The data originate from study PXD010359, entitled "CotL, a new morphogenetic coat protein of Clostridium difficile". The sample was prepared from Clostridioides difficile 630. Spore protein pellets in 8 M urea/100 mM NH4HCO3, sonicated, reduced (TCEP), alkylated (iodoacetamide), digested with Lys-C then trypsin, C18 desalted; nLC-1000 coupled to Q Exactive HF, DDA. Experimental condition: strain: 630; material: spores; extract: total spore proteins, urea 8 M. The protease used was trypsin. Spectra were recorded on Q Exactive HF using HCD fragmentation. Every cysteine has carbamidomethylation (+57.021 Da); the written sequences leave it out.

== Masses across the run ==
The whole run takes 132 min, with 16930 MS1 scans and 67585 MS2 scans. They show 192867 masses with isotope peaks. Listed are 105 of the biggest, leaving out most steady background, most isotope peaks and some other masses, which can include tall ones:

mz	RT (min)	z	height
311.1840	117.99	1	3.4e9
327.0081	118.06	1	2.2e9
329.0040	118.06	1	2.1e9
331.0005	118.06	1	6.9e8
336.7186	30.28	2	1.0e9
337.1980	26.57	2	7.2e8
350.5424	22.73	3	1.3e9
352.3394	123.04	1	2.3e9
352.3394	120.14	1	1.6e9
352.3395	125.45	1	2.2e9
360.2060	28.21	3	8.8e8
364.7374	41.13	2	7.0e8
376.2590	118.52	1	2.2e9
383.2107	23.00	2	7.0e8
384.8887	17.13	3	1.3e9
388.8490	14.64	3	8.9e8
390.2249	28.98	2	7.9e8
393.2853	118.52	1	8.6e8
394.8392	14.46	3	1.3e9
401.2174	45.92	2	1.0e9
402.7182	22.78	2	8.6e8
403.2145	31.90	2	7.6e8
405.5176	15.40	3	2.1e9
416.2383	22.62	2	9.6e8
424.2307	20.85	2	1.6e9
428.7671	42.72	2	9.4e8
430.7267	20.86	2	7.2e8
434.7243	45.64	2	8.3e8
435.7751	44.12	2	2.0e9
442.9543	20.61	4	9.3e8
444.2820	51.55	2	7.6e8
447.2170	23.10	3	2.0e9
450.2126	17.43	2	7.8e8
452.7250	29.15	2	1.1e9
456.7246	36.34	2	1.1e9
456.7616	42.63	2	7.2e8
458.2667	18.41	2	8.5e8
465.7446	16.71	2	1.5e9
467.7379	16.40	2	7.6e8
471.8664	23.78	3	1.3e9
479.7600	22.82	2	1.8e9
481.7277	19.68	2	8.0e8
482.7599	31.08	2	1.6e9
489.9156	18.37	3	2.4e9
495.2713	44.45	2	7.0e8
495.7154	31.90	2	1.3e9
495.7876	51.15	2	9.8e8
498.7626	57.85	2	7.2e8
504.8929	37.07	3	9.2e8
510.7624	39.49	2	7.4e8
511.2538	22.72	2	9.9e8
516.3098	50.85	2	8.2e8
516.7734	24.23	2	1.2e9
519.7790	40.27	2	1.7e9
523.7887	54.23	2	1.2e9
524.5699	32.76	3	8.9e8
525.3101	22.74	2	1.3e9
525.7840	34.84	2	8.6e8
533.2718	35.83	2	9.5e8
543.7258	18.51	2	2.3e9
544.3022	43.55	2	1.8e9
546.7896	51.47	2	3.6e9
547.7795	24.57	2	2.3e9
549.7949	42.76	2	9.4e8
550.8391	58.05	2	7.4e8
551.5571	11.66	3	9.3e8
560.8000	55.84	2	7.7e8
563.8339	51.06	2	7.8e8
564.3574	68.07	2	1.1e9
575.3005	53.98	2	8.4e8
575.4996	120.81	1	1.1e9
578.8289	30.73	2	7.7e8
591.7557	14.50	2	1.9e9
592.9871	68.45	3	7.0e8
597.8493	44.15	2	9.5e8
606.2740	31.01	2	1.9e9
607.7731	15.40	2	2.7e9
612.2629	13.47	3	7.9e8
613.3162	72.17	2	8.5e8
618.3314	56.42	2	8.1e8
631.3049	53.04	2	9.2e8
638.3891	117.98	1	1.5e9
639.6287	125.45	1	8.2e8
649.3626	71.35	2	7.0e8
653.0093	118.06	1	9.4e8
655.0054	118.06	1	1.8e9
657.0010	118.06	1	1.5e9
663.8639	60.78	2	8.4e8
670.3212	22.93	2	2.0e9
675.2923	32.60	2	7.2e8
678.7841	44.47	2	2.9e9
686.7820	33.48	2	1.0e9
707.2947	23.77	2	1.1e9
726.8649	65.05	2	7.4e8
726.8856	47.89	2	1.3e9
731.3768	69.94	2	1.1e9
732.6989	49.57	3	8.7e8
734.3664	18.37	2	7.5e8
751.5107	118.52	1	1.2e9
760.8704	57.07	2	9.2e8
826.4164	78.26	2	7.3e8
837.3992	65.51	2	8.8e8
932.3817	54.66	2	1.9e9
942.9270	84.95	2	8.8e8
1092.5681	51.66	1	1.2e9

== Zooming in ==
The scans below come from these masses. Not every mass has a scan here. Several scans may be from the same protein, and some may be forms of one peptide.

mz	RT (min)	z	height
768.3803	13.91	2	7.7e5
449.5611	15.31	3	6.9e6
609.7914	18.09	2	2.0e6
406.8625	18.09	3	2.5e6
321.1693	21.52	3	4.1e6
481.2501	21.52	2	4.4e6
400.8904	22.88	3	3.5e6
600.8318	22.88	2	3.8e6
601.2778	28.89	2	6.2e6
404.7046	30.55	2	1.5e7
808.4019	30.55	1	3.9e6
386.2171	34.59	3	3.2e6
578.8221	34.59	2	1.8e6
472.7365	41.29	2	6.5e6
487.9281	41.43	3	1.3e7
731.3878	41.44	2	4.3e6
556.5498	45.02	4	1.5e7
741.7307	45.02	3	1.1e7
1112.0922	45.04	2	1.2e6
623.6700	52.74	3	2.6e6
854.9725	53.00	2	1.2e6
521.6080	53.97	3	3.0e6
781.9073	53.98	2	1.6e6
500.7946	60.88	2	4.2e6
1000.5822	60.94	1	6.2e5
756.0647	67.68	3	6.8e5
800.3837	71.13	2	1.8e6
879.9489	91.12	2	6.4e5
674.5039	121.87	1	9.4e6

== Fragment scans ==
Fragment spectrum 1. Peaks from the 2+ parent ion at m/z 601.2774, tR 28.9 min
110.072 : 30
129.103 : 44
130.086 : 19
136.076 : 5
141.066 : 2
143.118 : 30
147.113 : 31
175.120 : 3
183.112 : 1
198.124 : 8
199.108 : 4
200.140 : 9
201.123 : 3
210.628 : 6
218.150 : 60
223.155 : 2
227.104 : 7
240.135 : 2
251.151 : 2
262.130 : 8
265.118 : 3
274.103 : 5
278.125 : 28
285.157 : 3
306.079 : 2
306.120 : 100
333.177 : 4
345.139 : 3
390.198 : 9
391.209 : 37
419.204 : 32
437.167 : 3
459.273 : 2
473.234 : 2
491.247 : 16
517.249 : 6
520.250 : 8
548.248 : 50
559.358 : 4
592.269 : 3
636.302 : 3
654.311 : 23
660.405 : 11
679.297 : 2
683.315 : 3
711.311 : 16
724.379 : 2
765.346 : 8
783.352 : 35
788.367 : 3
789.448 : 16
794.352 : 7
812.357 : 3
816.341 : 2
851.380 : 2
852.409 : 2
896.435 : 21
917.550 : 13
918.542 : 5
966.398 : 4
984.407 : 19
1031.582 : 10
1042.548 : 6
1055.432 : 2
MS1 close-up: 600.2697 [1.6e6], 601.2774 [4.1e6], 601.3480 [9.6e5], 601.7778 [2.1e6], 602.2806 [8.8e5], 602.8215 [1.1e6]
Candidates, best first:
  [Gln->pyro-Glu]-QGHLEYTGDAK (99%)
Protein: Protein-ADP-ribose hydrolase (CD630_08650, Q18A61)
Marked peaks:
immonium H	110.072
y1-H2O	129.103
y1-NH3	130.086
immonium Y	136.076
a2	141.066
y1	147.113
y2-H2O	200.140
y2-NH3	201.123
y2	218.150
internal HL-CO	223.155
internal HL	251.151
internal YT	265.118
internal TGD	274.103
a3	278.125
b3	306.120
y3	333.177
internal TGDA	345.139
y4	390.198
a4	391.209
b4	419.204
internal YTGD	437.167
y5-H2O	473.234
y5	491.247
y9^2+	517.249
a5	520.250
b5	548.248
p-H2O^2+	592.269
y6-H2O	636.302
y6	654.311
a6	683.315
b6	711.311
y7-H2O	765.346
y7	783.352
b7-H2O	794.352
b7	812.357
y8	896.435
b9-H2O	966.398
b9	984.407

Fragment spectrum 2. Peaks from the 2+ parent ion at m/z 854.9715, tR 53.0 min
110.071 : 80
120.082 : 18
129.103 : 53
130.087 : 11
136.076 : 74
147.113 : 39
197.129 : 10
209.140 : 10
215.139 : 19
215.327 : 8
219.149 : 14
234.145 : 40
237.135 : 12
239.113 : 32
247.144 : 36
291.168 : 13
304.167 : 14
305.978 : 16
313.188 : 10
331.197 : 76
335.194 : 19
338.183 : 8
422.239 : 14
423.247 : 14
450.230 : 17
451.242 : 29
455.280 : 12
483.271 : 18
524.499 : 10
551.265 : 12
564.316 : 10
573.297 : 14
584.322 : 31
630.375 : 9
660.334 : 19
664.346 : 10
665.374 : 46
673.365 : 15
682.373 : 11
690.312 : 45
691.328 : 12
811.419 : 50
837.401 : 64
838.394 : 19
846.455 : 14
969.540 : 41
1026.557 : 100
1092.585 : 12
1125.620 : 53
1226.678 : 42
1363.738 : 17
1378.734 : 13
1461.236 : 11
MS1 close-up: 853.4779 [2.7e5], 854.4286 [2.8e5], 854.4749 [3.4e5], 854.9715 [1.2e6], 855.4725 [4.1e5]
Candidates, best first:
  FVVHTVGPIVSGGQPSK (99%)
Protein: Protein-ADP-ribose hydrolase (CD630_08650, Q18A61)
Marked peaks:
immonium H	110.071
immonium F	120.082
y1-H2O	129.103
y1-NH3	130.087
y1	147.113
internal VH-CO	209.140
a2	219.149
y2	234.145
internal VH	237.135
internal HT	239.113
b2	247.144
y3-H2O	313.188
y3	331.197
internal VHT	338.183
a4	455.280
b4	483.271
y6	573.297
b5	584.322
y7	660.334
b6-H2O	665.374
y14-H2O^2+	673.365
y14^2+	682.373
p-NH3^2+	846.455
y10	969.540
y11	1026.557
y12	1125.620
y13	1226.678
y14	1363.738
b14	1378.734

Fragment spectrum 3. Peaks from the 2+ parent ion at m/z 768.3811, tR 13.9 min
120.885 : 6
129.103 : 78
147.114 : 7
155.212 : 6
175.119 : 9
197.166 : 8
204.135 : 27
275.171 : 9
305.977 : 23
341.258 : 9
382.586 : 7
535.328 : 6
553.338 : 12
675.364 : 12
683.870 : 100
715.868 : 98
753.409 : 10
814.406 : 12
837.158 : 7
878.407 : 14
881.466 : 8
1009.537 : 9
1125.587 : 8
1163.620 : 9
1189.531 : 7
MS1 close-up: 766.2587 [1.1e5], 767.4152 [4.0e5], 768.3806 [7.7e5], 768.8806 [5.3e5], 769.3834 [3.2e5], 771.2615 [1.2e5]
Candidates, best first: no confident match

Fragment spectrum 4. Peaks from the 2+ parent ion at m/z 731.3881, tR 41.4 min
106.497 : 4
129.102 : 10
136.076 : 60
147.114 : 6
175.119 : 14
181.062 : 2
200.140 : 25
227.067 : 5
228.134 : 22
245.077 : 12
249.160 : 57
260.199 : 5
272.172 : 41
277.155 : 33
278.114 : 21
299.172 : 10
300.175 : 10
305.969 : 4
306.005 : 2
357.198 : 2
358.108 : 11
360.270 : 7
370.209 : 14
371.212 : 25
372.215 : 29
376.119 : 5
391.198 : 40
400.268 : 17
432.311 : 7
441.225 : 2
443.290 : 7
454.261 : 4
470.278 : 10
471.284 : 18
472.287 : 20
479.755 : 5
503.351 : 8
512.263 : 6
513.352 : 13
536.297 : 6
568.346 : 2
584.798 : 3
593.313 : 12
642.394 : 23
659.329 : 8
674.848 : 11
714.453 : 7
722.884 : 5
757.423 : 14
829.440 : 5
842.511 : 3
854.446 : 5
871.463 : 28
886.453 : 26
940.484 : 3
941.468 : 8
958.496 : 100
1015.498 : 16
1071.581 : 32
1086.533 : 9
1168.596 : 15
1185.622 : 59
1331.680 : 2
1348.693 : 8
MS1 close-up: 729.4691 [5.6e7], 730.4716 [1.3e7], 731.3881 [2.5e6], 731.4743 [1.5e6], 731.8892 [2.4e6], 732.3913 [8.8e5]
Candidates, best first:
  IYNLSNDEIKPR (99%)
Protein: Protein-ADP-ribose hydrolase (CD630_08650, Q18A61)
Marked peaks:
immonium Y	136.076
y1	175.119
internal NL-CO	200.140
internal DE-H2O	227.067
internal NL	228.134
internal DE	245.077
a2	249.160
y2	272.172
b2	277.155
internal YN	278.114
y6-H2O^2+	370.209
b3	391.198
y3	400.268
y8^2+	479.755
y4	513.352
y9^2+	536.297
y10-NH3^2+	584.798
y10^2+	593.313
y5	642.394
y11^2+	674.848
p-NH3^2+	722.884
y6	757.423
y7-NH3	854.446
y7	871.463
y8-H2O	940.484
y8-NH3	941.468
y8	958.496
y9	1071.581
y10-NH3	1168.596
y10	1185.622
y11	1348.693

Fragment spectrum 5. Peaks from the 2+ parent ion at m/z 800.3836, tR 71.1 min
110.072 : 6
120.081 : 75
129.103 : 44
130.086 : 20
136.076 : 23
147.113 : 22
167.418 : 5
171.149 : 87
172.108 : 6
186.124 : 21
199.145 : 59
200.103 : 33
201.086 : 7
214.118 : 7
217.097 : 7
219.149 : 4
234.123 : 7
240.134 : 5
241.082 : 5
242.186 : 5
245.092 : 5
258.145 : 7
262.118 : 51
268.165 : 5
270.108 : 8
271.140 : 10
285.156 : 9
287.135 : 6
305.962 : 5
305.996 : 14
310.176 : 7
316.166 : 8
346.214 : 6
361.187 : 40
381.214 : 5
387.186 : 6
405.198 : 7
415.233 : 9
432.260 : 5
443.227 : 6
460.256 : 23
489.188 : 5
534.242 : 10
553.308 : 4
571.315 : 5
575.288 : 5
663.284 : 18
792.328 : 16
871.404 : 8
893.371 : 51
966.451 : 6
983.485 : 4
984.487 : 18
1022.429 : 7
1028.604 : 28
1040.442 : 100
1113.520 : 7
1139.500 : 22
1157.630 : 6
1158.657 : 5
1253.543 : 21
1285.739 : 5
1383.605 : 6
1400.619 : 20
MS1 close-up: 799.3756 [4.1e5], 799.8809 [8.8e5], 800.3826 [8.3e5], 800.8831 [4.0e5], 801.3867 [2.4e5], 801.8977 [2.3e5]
Candidates, best first:
  VVFNVFTEEEEEK as its M+1 isotope (99%)
Protein: Protein-ADP-ribose hydrolase (CD630_08650, Q18A61)
Marked peaks:
immonium F	120.081
y1-H2O	129.103
y1-NH3	130.086
y1	147.113
a2	171.149
internal NV-CO	186.124
b2	199.145
internal NV	214.118
internal FN-CO	234.123
y2-H2O	258.145
internal FN	262.118
b3	346.214
internal VFN	361.187
y3-H2O	387.186
y3	405.198
a4	432.260
b4-NH3	443.227
b4	460.256
y4	534.242
y5	663.284
y6	792.328
y7	893.371
y8-H2O	1022.429
y8	1040.442
y9	1139.500
y10	1253.543
y11-NH3	1383.605
y11	1400.619

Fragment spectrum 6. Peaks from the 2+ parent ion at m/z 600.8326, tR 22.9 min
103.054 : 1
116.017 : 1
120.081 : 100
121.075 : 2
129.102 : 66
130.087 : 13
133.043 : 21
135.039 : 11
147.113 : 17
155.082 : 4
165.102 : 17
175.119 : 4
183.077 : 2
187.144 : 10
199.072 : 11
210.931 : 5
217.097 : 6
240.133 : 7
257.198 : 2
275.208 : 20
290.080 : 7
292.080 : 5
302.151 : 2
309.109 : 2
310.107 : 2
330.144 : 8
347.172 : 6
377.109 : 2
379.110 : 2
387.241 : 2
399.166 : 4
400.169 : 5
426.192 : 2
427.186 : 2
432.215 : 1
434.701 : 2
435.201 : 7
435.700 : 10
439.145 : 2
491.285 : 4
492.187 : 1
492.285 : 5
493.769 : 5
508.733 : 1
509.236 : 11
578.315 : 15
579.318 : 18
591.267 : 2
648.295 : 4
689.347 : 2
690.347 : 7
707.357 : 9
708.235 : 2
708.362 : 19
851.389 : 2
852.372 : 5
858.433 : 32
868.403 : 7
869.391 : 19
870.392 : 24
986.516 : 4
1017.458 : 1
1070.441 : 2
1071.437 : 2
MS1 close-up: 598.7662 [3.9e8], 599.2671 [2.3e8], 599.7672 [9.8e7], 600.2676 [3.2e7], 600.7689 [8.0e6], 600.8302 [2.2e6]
Candidates, best first:
  TIKPLTDEQR (90%)
Protein: Protein-ADP-ribose hydrolase (CD630_08650, Q18A61)
Marked peaks:
y1	175.119
a2	187.144
y3	432.215
y8^2+	493.769
y5	648.295
y7	858.433
y8	986.516

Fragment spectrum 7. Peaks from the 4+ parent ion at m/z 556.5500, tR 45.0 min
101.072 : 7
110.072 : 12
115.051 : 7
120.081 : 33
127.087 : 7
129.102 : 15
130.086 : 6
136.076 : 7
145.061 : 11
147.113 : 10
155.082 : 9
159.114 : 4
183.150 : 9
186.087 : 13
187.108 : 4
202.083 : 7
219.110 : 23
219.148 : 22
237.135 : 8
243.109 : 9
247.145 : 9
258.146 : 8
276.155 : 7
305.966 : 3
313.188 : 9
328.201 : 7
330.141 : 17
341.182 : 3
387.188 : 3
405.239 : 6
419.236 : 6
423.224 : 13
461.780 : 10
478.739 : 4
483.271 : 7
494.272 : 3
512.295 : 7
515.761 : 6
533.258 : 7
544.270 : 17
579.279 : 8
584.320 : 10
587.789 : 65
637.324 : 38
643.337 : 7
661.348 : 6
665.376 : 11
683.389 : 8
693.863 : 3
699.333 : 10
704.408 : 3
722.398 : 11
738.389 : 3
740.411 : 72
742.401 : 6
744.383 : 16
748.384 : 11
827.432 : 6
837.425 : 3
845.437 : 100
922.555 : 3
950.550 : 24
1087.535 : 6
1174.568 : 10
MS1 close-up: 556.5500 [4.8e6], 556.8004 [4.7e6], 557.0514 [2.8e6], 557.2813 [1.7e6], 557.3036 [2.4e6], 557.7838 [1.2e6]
Relative to scan 2, this peptide measures about 514.24 Da heavier. Shared peaks include that scan's b2, b4, b5 and y1. Moved by the same mass: scan 2's y2 to 748.384 (y6 here), y3 to 845.437 (y7 here), y6 to 1087.535 (y10 here), y7 to 1174.568 (y11 here).
Candidates, best first:
  FVVHTVGPIVSGGQPSKEQEK (99%)
Protein: Protein-ADP-ribose hydrolase (CD630_08650, Q18A61)
Marked peaks:
immonium Q	101.072
immonium H	110.072
internal GG	115.051
immonium F	120.081
internal GP-CO	127.087
y1-H2O	129.102
y1-NH3	130.086
internal SG	145.061
y1	147.113
internal GP	155.082
internal VS-CO	159.114
internal GQ	186.087
internal VS	187.108
internal SGG	202.083
a2	219.148
internal VH	237.135
internal GGQ	243.109
b2	247.145
y2-H2O	258.146
y2	276.155
internal PSK	313.188
b3-H2O	328.201
internal SGGQ	330.141
y3-NH3	387.188
b8^2+	419.236
y7^2+	423.224
y8-NH3^2+	478.739
b4	483.271
y9^2+	515.761
y4	533.258
y10^2+	544.270
y11-NH3^2+	579.279
b5	584.320
y11^2+	587.789
y12^2+	637.324
y5-H2O	643.337
y5	661.348
b6-H2O	665.376
b6	683.389
y13^2+	693.863
internal PSKEQE	699.333
b7-H2O	722.398
b7	740.411
y14^2+	742.401
y6	748.384
y7-H2O	827.432
y7	845.437
a9	922.555
b9	950.550
y10	1087.535
y11	1174.568

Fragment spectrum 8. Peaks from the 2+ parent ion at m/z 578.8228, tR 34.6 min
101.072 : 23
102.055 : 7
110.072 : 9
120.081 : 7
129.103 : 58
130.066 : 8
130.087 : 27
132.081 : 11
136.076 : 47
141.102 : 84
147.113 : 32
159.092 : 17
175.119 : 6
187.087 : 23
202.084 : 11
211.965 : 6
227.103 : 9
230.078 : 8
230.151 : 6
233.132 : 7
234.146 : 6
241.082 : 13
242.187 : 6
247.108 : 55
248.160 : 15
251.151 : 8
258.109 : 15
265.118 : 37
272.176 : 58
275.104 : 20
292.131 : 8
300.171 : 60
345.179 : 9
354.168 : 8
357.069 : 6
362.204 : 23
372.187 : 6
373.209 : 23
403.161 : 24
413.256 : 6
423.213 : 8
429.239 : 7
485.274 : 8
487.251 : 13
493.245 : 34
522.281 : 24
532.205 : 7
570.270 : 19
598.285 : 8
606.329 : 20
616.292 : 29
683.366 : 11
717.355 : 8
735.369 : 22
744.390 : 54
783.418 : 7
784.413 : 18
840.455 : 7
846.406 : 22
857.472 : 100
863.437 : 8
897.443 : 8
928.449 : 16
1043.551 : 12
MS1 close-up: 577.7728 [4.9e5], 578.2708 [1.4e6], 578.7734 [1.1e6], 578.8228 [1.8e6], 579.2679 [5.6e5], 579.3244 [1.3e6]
Candidates, best first:
  LWLKENPEK (99%)
Protein: Protein-ADP-ribose hydrolase (CD630_08650, Q18A61)
Marked peaks:
immonium E	102.055
y1-H2O	129.103
y1-NH3	130.087
y1	147.113
immonium W	159.092
a2	272.176
b2	300.171
internal KEN	372.187
y3	373.209
b3	413.256
y7^2+	429.239
internal LKEN	485.274
y4	487.251
y8^2+	522.281
y5-H2O	598.285
y5	616.292
y6	744.390
y7-NH3	840.455
y7	857.472
y8	1043.551

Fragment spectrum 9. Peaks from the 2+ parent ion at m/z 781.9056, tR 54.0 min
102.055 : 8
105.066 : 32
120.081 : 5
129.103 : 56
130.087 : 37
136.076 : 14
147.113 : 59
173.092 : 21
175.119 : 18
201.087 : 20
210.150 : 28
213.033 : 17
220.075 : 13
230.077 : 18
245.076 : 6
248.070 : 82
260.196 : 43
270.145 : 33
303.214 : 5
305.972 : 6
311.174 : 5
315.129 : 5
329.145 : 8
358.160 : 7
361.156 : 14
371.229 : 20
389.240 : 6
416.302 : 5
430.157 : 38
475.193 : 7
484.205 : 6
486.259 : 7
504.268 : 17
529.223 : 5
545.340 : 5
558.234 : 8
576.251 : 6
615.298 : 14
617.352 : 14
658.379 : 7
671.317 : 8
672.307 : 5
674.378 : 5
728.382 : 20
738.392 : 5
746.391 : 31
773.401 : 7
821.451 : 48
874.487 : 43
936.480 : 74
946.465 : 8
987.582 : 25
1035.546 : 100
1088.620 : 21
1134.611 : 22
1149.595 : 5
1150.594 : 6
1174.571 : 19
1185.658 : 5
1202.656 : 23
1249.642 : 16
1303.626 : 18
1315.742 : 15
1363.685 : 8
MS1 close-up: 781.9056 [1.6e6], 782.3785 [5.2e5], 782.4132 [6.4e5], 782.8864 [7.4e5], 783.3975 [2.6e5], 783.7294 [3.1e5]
Candidates, best first:
  SCLNTIKEIDEIK (99%)
Protein: Protein-ADP-ribose hydrolase (CD630_08650, Q18A61)
Marked peaks:
immonium E	102.055
y1-H2O	129.103
y1-NH3	130.087
y1	147.113
a2	220.075
internal DE	245.076
b2	248.070
y2	260.196
internal EID	358.160
b3	361.156
y3-H2O	371.229
y3	389.240
b4	475.193
y4-H2O	486.259
y4	504.268
b5-H2O	558.234
b5	576.251
y5	617.352
y11^2+	658.379
b6-H2O	671.317
b6-NH3	672.307
y6-H2O	728.382
y12^2+	738.392
y6	746.391
p-NH3^2+	773.401
y7	874.487
b8	946.465
y8	987.582
y9	1088.620
b10	1174.571
y10-NH3	1185.658
y10	1202.656
b11	1303.626
y11	1315.742
Probable co-eluting peptide: AENDVVDFEELKR, 2+, precursor 782.39. Ions: y1 175.119, b2 201.087, y2 303.214, b3 315.129, b4 430.157, b5 529.223, y4 545.340, y6 821.451, y7 936.480, y8 1035.546, y9 1134.611, y10 1249.642, y11 1363.685

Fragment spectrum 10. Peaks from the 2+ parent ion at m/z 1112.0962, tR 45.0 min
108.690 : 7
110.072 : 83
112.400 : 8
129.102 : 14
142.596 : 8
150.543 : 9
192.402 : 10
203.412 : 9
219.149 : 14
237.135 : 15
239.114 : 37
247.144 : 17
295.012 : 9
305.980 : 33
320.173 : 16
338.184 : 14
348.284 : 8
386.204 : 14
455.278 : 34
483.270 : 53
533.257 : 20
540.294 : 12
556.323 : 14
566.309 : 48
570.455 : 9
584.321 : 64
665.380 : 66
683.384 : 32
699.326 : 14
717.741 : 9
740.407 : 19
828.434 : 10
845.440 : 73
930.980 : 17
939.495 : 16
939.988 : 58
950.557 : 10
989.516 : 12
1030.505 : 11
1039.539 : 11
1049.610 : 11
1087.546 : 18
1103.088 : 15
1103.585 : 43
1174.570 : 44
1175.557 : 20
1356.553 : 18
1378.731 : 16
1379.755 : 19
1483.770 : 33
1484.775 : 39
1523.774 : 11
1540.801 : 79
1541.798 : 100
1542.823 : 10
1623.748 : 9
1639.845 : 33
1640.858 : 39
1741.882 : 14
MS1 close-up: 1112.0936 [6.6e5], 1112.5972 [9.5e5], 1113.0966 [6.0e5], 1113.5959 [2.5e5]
The same neutral mass as scan 7, at another charge and at about the same time. Shared peaks include that scan's b5, b6, b7, b9, y4, y7, y10 and y11.
Candidates, best first:
  FVVHTVGPIVSGGQPSKEQEK (99%)
Protein: Protein-ADP-ribose hydrolase (CD630_08650, Q18A61)
Marked peaks:
immonium H	110.072
y1-H2O	129.102
a2	219.149
internal VH	237.135
internal HT	239.114
b2	247.144
internal VHT-H2O	320.173
internal VHT	338.184
y3-H2O	386.204
a4	455.278
b4	483.270
y4	533.257
a5	556.323
b5-H2O	566.309
b5	584.321
b6-H2O	665.380
b6	683.384
internal PSKEQE	699.326
b7	740.407
y7	845.440
y18-NH3^2+	930.980
y18^2+	939.495
b9	950.557
y9	1030.505
b10	1049.610
y10	1087.546
p-H2O^2+	1103.088
p-NH3^2+	1103.585
y11	1174.570
b14	1378.731
y14	1483.770
y14 isotope	1484.775
y15-NH3	1523.774
y15	1540.801
y15 isotope	1541.798
y16	1639.845
y16 isotope	1640.858

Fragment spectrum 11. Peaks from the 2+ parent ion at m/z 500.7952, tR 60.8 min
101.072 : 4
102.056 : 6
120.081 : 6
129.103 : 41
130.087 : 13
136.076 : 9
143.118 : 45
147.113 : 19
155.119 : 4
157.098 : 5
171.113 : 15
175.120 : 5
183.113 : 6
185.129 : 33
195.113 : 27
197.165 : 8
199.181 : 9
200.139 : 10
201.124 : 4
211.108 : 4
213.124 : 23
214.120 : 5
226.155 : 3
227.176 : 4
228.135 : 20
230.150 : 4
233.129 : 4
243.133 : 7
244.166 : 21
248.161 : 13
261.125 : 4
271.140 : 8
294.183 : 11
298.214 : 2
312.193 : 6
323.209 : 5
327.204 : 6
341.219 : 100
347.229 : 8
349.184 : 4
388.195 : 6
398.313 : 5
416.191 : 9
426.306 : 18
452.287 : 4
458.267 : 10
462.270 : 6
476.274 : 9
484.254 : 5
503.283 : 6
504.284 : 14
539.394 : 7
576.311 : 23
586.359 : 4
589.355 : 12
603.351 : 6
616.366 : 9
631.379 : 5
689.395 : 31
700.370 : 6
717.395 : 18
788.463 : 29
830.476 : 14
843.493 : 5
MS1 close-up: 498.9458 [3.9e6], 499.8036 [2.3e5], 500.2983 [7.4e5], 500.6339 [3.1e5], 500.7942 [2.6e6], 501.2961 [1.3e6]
Candidates, best first:
  GLLNVYPPK (99%)
Protein: Protein-ADP-ribose hydrolase (CD630_08650, Q18A61)
Marked peaks:
y1-H2O	129.103
y1-NH3	130.087
immonium Y	136.076
a2	143.118
y1	147.113
b2	171.113
y2-H2O	226.155
y2	244.166
y3-H2O	323.209
internal LNV	327.204
y3	341.219
y4	504.284
y5	603.351
y6-NH3	700.370
y6	717.395
y7	830.476
Probable co-eluting peptide: KLAILNQELEVTK, 3+, precursor 500.30. Ions: y2 248.161, y3 347.229, b4 426.306, y4 476.274, b5 539.394, y5 589.355

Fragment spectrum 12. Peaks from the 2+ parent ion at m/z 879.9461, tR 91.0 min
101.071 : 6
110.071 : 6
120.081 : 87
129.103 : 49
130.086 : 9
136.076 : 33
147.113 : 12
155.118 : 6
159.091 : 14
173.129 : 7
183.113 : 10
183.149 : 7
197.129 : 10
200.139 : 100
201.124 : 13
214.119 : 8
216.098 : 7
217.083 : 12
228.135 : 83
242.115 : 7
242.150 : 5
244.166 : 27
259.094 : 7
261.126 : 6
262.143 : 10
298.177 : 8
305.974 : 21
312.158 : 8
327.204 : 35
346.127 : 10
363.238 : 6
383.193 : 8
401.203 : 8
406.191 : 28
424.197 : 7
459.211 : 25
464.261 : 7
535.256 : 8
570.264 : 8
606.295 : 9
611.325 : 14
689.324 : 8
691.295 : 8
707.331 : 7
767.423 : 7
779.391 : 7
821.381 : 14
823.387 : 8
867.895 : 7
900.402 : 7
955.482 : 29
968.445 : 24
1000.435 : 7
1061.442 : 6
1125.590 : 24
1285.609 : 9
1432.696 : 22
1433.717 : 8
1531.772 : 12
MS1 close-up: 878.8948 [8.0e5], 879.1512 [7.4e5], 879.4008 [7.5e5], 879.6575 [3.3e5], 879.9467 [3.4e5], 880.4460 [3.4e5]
Candidates, best first:
  NIVFCGISTGVFGYPK (99%)
Protein: Protein-ADP-ribose hydrolase (CD630_08650, Q18A61)
Marked peaks:
immonium F	120.081
y1-H2O	129.103
y1-NH3	130.086
immonium Y	136.076
y1	147.113
internal IS-CO	173.129
internal IS-H2O	183.113
a2	200.139
internal IS	201.124
b2	228.135
y2	244.166
internal YP	261.126
b3	327.204
y5	611.325
y7	767.423
y9	955.482
y11	1125.590
y12	1285.609
y13	1432.696
y14	1531.772

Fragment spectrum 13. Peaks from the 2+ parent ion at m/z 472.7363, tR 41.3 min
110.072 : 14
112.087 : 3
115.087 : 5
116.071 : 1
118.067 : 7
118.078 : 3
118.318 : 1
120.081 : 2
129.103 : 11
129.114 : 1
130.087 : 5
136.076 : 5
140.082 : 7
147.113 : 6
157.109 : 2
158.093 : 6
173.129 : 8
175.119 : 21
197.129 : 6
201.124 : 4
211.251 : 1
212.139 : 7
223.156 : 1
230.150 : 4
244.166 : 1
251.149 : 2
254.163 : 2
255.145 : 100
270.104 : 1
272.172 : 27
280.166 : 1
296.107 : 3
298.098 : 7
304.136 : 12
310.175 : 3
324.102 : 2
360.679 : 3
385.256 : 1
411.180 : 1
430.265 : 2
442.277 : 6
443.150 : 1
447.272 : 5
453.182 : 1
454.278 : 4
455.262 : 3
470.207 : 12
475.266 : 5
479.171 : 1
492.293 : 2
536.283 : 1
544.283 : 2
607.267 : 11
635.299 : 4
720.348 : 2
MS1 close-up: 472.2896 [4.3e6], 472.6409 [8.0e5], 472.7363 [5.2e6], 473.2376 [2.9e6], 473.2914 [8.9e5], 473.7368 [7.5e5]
Candidates, best first:
  [Gln->pyro-Glu]-QLLHCYK (99%)
Protein: Protein-ADP-ribose hydrolase (CD630_08650, Q18A61)
Marked peaks:
immonium H	110.072
y1-H2O	129.103
y1-NH3	130.087
immonium Y	136.076
y1	147.113
a2	197.129
y4^2+	304.136
y2	310.175
y5^2+	360.679
internal LHC	411.180
a4	447.272
y3-NH3	453.182
y3	470.207
b4	475.266
y4	607.267
b5	635.299
y5	720.348

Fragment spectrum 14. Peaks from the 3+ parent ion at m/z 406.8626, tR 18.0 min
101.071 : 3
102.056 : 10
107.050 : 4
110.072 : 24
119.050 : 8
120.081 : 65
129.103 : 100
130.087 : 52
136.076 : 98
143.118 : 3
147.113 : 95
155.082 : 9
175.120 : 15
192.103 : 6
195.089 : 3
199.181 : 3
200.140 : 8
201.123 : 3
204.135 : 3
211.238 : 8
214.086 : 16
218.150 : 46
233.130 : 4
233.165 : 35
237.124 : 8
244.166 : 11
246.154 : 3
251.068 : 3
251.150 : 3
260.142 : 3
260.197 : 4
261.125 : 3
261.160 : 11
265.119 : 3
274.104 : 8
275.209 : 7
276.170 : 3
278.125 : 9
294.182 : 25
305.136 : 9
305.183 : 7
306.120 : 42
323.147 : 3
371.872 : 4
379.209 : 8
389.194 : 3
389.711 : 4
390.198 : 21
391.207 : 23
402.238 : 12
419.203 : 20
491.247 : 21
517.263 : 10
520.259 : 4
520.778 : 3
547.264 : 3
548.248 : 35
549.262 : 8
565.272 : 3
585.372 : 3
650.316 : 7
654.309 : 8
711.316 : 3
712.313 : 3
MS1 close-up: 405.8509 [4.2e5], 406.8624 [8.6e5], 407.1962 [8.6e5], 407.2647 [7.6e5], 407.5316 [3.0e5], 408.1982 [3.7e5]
Compared with scan 1, the neutral mass is about 17.03 Da heavier. Shared peaks include scan 1's y1, y2, y4, y5 and y6. Moved by the same mass: scan 1's b3 to 323.147, b5 to 565.272.
Candidates, best first:
  QGHLEYTGDAK (99%)
Protein: Protein-ADP-ribose hydrolase (CD630_08650, Q18A61)
Marked peaks:
a1	101.071
immonium E	102.056
immonium H	110.072
y1-H2O	129.103
y1-NH3	130.087
immonium Y	136.076
y1	147.113
internal GH	195.089
y2-H2O	200.140
y2-NH3	201.123
y2	218.150
y5-H2O^2+	237.124
internal HL	251.150
internal YT	265.119
internal TGD	274.104
b3-H2O	305.136
b3-NH3	306.120
b3	323.147
y4	390.198
b4-NH3	419.203
y5	491.247
b5-H2O	547.264
b5-NH3	548.248
b5	565.272
y6	654.309
b6-NH3	711.316

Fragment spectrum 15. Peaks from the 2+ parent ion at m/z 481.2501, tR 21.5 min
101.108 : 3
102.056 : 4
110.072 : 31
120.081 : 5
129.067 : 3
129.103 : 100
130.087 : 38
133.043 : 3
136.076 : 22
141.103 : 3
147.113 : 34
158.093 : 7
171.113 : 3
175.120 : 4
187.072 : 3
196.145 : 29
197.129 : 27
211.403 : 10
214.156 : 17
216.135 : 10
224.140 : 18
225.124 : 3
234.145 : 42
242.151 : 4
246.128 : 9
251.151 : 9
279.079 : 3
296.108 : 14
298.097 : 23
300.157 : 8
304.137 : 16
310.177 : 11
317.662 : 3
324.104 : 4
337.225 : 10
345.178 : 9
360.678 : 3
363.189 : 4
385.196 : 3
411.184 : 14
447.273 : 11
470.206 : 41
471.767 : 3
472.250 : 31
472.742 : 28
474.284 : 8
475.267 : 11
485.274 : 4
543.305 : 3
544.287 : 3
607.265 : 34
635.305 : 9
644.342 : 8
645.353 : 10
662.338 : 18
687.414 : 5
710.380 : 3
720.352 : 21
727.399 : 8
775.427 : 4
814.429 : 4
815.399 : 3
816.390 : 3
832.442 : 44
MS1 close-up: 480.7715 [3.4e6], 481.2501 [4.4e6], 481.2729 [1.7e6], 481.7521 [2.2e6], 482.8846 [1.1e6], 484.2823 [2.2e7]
Compared with scan 13, this peptide measures about 17.03 Da heavier. Recurring here: that scan's y1, y2, y3, y4, y4^2+, y5 and y5^2+.
Candidates, best first:
  QLLHCYK (99%)
Protein: Protein-ADP-ribose hydrolase (CD630_08650, Q18A61)
Marked peaks:
immonium K	101.108
immonium H	110.072
y1-H2O	129.103
y1-NH3	130.087
immonium C(cam)	133.043
immonium Y	136.076
y1	147.113
a2	214.156
b2-H2O	224.140
b2-NH3	225.124
b2	242.151
internal LH	251.151
internal CY-CO	296.108
internal HC	298.097
y4^2+	304.137
y2	310.177
b5-H2O^2+	317.662
internal CY	324.104
b3-H2O	337.225
y5^2+	360.678
internal LHC	411.184
y3	470.206
p-H2O^2+	472.250
p-NH3^2+	472.742
b4-H2O	474.284
b4-NH3	475.267
y4	607.265
b5-NH3	635.305
y5	720.352
b6	815.399
Probable co-eluting peptide: KGLGELESK, 2+, precursor 480.77. Ions: y2 234.145, y3 363.189, b5 485.274, y6 662.338, b7 727.399, y7 775.427, b8 814.429, y8 832.442

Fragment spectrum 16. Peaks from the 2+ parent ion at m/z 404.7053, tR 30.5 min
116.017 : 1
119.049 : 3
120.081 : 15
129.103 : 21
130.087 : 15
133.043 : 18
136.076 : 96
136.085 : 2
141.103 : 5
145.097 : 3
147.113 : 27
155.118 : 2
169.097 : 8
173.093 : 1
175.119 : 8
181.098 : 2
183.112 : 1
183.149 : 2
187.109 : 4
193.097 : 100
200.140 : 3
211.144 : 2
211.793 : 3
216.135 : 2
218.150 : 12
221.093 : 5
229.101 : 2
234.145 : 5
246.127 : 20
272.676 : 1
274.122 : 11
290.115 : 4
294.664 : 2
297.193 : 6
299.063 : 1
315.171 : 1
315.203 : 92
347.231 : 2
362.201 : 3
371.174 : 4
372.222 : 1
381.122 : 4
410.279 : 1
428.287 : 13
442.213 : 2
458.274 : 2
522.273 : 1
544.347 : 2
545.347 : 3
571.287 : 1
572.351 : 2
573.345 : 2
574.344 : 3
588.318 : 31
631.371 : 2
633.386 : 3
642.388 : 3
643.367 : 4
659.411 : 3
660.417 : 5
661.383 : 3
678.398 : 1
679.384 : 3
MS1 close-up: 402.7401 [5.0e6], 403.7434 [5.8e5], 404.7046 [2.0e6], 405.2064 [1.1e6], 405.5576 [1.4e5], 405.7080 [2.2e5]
Candidates, best first:
  GYCLPAK (98%)
Protein: Protein-ADP-ribose hydrolase (CD630_08650, Q18A61)
Marked peaks:
y1-H2O	129.103
y1-NH3	130.087
immonium C(cam)	133.043
immonium Y	136.076
internal PA-CO	141.103
y1	147.113
internal PA	169.097
internal LP-CO	183.149
a2	193.097
y2-H2O	200.140
internal LP	211.144
y2	218.150
b2	221.093
internal CL-CO	246.127
internal CL	274.122
y5^2+	294.664
y3-H2O	297.193
y3	315.203
internal CLP	371.174
b3	381.122
y4-H2O	410.279
y4	428.287
internal CLPA	442.213
y5-NH3	571.287
y5	588.318

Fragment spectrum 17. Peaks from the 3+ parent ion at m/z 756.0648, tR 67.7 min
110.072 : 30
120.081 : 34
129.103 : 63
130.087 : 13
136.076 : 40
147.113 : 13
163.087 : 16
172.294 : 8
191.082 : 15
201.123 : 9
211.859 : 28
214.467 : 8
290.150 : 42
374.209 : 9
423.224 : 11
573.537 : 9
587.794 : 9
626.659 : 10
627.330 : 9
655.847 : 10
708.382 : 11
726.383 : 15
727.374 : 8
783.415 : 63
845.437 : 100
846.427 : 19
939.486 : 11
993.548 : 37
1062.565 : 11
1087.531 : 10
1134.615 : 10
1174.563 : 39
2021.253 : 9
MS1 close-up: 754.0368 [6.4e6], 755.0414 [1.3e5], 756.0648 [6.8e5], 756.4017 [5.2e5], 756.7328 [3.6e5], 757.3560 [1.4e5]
Compared with scan 10, the neutral mass is about 42.99 Da heavier. The peaks in common include scan 10's y7, y10, y11 and y18^2+. Shifted by that mass: that scan's b5 to 627.330, b6 to 726.383, b7 to 783.415, b9 to 993.548.
Candidates, best first:
  [Carbamyl]-FVVHTVGPIVSGGQPSKEQEK (90%)
Protein: Protein-ADP-ribose hydrolase (CD630_08650, Q18A61)
Marked peaks:
immonium H	110.072
immonium F	120.081
y1-H2O	129.103
y1-NH3	130.087
y1	147.113
a1	163.087
b1	191.082
internal TV	201.123
b2	290.150
y7^2+	423.224
y11^2+	587.794
y18^3+	626.659
b5	627.330
b6-H2O	708.382
b6	726.383
b7	783.415
y7	845.437
y18^2+	939.486
b9	993.548
y10	1087.531
y11	1174.563

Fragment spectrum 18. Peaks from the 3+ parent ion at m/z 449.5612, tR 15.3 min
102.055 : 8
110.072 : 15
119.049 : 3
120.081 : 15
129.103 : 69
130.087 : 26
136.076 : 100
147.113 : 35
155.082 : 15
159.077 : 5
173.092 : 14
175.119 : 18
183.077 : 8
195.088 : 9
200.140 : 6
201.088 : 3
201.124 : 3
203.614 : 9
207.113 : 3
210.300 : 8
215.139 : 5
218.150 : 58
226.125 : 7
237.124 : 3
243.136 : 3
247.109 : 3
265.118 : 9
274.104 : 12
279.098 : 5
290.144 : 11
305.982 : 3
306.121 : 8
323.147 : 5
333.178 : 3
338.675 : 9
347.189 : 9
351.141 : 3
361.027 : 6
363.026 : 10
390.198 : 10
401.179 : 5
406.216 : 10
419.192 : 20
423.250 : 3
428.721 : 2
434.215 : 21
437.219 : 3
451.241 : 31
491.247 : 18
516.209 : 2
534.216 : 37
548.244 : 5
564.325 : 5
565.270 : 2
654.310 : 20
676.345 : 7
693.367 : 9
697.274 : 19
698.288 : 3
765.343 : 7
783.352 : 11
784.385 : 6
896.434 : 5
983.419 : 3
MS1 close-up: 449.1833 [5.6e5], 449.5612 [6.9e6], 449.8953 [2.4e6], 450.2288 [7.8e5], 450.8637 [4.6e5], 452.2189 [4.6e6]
Relative to scan 14, the neutral mass is about 128.10 Da heavier. Recurring here: that scan's y1, y2, y4, y5 and y6. Moved by the same mass: that scan's b3 to 451.241 (b4 here), b5 to 693.367 (b6 here).
Candidates, best first:
  KQGHLEYTGDAK (99%)
Protein: Protein-ADP-ribose hydrolase (CD630_08650, Q18A61)
Marked peaks:
immonium E	102.055
immonium H	110.072
y1-H2O	129.103
y1-NH3	130.087
immonium Y	136.076
y1	147.113
internal TG	159.077
internal GH	195.088
y2-H2O	200.140
y2-NH3	201.124
internal LE-CO	215.139
y2	218.150
b4^2+	226.125
y5-H2O^2+	237.124
internal LE	243.136
internal YT-H2O	247.109
internal YT	265.118
internal TGD	274.104
internal QGH	323.147
y3	333.178
b6-NH3^2+	338.675
b6^2+	347.189
y4	390.198
a4	423.250
b7^2+	428.721
b4-NH3	434.215
b4	451.241
y5	491.247
b5	564.325
b10^2+	565.270
y6	654.310
b6-NH3	676.345
b6	693.367
y7-H2O	765.343
y7	783.352
y8	896.434

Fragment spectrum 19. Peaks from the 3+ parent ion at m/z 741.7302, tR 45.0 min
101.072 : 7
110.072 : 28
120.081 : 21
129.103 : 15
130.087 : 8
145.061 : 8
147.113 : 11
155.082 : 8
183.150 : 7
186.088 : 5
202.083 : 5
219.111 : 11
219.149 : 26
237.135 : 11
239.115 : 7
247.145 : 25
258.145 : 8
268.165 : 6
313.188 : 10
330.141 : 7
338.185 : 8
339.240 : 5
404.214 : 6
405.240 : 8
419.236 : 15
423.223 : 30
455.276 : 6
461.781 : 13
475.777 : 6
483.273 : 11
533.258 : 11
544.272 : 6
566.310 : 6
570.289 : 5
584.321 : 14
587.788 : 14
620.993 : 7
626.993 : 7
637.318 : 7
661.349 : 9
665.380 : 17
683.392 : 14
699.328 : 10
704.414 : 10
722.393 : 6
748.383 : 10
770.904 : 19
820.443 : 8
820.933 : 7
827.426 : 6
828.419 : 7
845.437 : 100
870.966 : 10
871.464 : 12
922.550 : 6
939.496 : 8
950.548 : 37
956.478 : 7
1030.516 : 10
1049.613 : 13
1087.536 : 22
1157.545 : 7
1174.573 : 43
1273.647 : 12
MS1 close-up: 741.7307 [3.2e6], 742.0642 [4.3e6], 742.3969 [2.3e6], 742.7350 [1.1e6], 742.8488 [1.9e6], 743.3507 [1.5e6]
The same neutral mass as scan 7, in a different charge state and at about the same time. Shared peaks include that scan's y6, y7, y7^2+, y10, y10^2+, y11, y11^2+ and y12^2+.
Candidates, best first:
  FVVHTVGPIVSGGQPSKEQEK (99%)
Protein: Protein-ADP-ribose hydrolase (CD630_08650, Q18A61)
Marked peaks:
immonium Q	101.072
immonium H	110.072
immonium F	120.081
y1-H2O	129.103
y1-NH3	130.087
internal SG	145.061
y1	147.113
internal GP	155.082
internal GQ	186.088
internal SGG	202.083
a2	219.149
internal VH	237.135
internal HT	239.115
b2	247.145
y2-H2O	258.145
internal GPI	268.165
internal PSK	313.188
internal SGGQ	330.141
internal VHT	338.185
y3	404.214
b8^2+	419.236
y7^2+	423.223
a4	455.276
b9^2+	475.777
b4	483.273
y4	533.258
y10^2+	544.272
b5-H2O	566.310
internal PSKEQ	570.289
b5	584.321
y11^2+	587.788
y12^2+	637.318
y5	661.349
b6-H2O	665.380
b6	683.392
internal PSKEQE	699.328
b7-H2O	722.393
y6	748.383
y15^2+	770.904
y16^2+	820.443
y7-H2O	827.426
y7-NH3	828.419
y7	845.437
y17^2+	870.966
y17^2+ isotope	871.464
a9	922.550
y18^2+	939.496
b9	950.548
y8-NH3	956.478
y9	1030.516
b10	1049.613
y10	1087.536
y11-NH3	1157.545
y11	1174.573
y12	1273.647

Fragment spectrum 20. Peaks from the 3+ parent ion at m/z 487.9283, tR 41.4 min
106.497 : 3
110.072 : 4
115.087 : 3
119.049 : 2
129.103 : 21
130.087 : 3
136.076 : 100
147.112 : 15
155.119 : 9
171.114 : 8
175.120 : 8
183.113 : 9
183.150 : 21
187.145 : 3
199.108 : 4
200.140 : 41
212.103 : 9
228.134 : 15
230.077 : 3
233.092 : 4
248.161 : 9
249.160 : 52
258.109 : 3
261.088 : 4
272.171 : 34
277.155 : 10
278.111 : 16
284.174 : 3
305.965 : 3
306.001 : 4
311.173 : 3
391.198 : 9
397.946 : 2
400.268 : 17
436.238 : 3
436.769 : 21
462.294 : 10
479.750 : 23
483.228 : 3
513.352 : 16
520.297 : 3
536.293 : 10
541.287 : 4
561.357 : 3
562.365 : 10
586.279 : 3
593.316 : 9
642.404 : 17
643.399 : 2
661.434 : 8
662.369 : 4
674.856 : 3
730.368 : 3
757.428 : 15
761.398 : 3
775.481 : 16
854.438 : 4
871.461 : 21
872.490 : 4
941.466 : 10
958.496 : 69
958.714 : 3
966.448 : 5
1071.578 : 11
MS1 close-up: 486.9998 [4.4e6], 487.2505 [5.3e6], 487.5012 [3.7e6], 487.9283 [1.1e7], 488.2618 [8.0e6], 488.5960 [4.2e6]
Same neutral mass as scan 4, in a different charge state and at about the same time. The peaks in common include that scan's y6, y7, y8, y8^2+, y9, y9^2+, y10^2+ and y11^2+.
Candidates, best first:
  IYNLSNDEIKPR (99%)
Protein: Protein-ADP-ribose hydrolase (CD630_08650, Q18A61)
Marked peaks:
immonium Y	136.076
y1	175.120
internal NL-CO	200.140
internal NL	228.134
internal ND	230.077
a2	249.160
y2	272.171
b2	277.155
b3	391.198
y3	400.268
y7^2+	436.238
y8^2+	479.750
y4	513.352
y9^2+	536.293
y10^2+	593.316
y5	642.404
y11^2+	674.856
y6	757.428
y7-NH3	854.438
y7	871.461
y8-NH3	941.466
y8	958.496
y9	1071.578

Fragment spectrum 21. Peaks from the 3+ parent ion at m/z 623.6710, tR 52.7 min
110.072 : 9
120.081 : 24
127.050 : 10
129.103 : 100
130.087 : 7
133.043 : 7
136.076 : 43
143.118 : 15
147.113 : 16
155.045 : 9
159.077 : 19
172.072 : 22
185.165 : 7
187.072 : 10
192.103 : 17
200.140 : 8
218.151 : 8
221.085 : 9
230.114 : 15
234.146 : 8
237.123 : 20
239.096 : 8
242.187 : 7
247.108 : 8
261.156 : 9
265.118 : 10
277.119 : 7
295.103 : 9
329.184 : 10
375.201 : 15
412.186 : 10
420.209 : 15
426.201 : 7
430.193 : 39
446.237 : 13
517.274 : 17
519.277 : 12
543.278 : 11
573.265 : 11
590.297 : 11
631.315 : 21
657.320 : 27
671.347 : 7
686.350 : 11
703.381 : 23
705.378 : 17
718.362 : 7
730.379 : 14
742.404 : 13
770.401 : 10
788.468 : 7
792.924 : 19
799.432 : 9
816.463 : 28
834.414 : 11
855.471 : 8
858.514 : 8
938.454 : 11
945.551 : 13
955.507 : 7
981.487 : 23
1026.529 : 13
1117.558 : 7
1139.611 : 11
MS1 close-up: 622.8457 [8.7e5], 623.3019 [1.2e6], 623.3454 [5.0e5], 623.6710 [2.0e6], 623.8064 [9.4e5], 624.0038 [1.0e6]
Candidates, best first:
  GNITNLRADAIVNAANNK (99%)
Protein: Protein-ADP-ribose hydrolase (CD630_08650, Q18A61)
Marked peaks:
y1-H2O	129.103
y1-NH3	130.087
y1	147.113
b2-NH3	155.045
b2	172.072
y2	261.156
internal NIT	329.184
y3	375.201
y4	446.237
y5	517.274
y6	631.315
b14-H2O^2+	703.381
y7	730.379
y14^2+	742.404
y15^2+	792.924
b9	955.507
b10	1026.529
b11	1139.611

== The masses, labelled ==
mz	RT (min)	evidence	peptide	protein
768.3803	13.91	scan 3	not assigned	-
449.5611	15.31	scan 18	KQGHLEYTGDAK	Protein-ADP-ribose hydrolase (Q18A61)
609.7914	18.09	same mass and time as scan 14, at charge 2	QGHLEYTGDAK	Protein-ADP-ribose hydrolase (Q18A61)
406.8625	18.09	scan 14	QGHLEYTGDAK	Protein-ADP-ribose hydrolase (Q18A61)
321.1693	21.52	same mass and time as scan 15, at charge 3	QLLHCYK	Protein-ADP-ribose hydrolase (Q18A61)
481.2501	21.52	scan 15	QLLHCYK	Protein-ADP-ribose hydrolase (Q18A61)
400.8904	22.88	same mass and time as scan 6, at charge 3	TIKPLTDEQR	Protein-ADP-ribose hydrolase (Q18A61)
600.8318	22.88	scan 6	TIKPLTDEQR	Protein-ADP-ribose hydrolase (Q18A61)
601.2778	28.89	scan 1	[Gln->pyro-Glu]-QGHLEYTGDAK	Protein-ADP-ribose hydrolase (Q18A61)
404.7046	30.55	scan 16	GYCLPAK	Protein-ADP-ribose hydrolase (Q18A61)
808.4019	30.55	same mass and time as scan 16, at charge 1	GYCLPAK	Protein-ADP-ribose hydrolase (Q18A61)
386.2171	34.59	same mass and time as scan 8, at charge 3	LWLKENPEK	Protein-ADP-ribose hydrolase (Q18A61)
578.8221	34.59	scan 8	LWLKENPEK	Protein-ADP-ribose hydrolase (Q18A61)
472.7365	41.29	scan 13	[Gln->pyro-Glu]-QLLHCYK	Protein-ADP-ribose hydrolase (Q18A61)
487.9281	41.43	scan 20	IYNLSNDEIKPR	Protein-ADP-ribose hydrolase (Q18A61)
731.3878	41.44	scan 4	IYNLSNDEIKPR	Protein-ADP-ribose hydrolase (Q18A61)
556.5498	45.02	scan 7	FVVHTVGPIVSGGQPSKEQEK	Protein-ADP-ribose hydrolase (Q18A61)
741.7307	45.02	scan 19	FVVHTVGPIVSGGQPSKEQEK	Protein-ADP-ribose hydrolase (Q18A61)
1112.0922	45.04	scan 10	FVVHTVGPIVSGGQPSKEQEK	Protein-ADP-ribose hydrolase (Q18A61)
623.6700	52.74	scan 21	GNITNLRADAIVNAANNK	Protein-ADP-ribose hydrolase (Q18A61)
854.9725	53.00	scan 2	FVVHTVGPIVSGGQPSK	Protein-ADP-ribose hydrolase (Q18A61)
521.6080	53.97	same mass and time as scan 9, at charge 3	SCLNTIKEIDEIK	Protein-ADP-ribose hydrolase (Q18A61)
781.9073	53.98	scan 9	SCLNTIKEIDEIK	Protein-ADP-ribose hydrolase (Q18A61)
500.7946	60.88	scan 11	GLLNVYPPK	Protein-ADP-ribose hydrolase (Q18A61)
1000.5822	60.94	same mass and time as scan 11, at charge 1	GLLNVYPPK	Protein-ADP-ribose hydrolase (Q18A61)
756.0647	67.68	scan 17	[Carbamyl]-FVVHTVGPIVSGGQPSKEQEK	Protein-ADP-ribose hydrolase (Q18A61)
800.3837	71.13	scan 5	VVFNVFTEEEEEK as its M+1 isotope	Protein-ADP-ribose hydrolase (Q18A61)
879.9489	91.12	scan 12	NIVFCGISTGVFGYPK	Protein-ADP-ribose hydrolase (Q18A61)
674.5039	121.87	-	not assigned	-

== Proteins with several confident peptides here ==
- Scans 1, 2, 4, 5, 6, 7, 8, 9, 10, 11, 12, 13, 14, 15, 16, 17, 18, 19, 20 and 21: 14 peptides of Protein-ADP-ribose hydrolase (CD630_08650, Q18A61). These scans cover residues 19-28, 47-58, 63-71, 112-129, 163-174, 178-241, 254-262 and 266-278 of its 284 residues.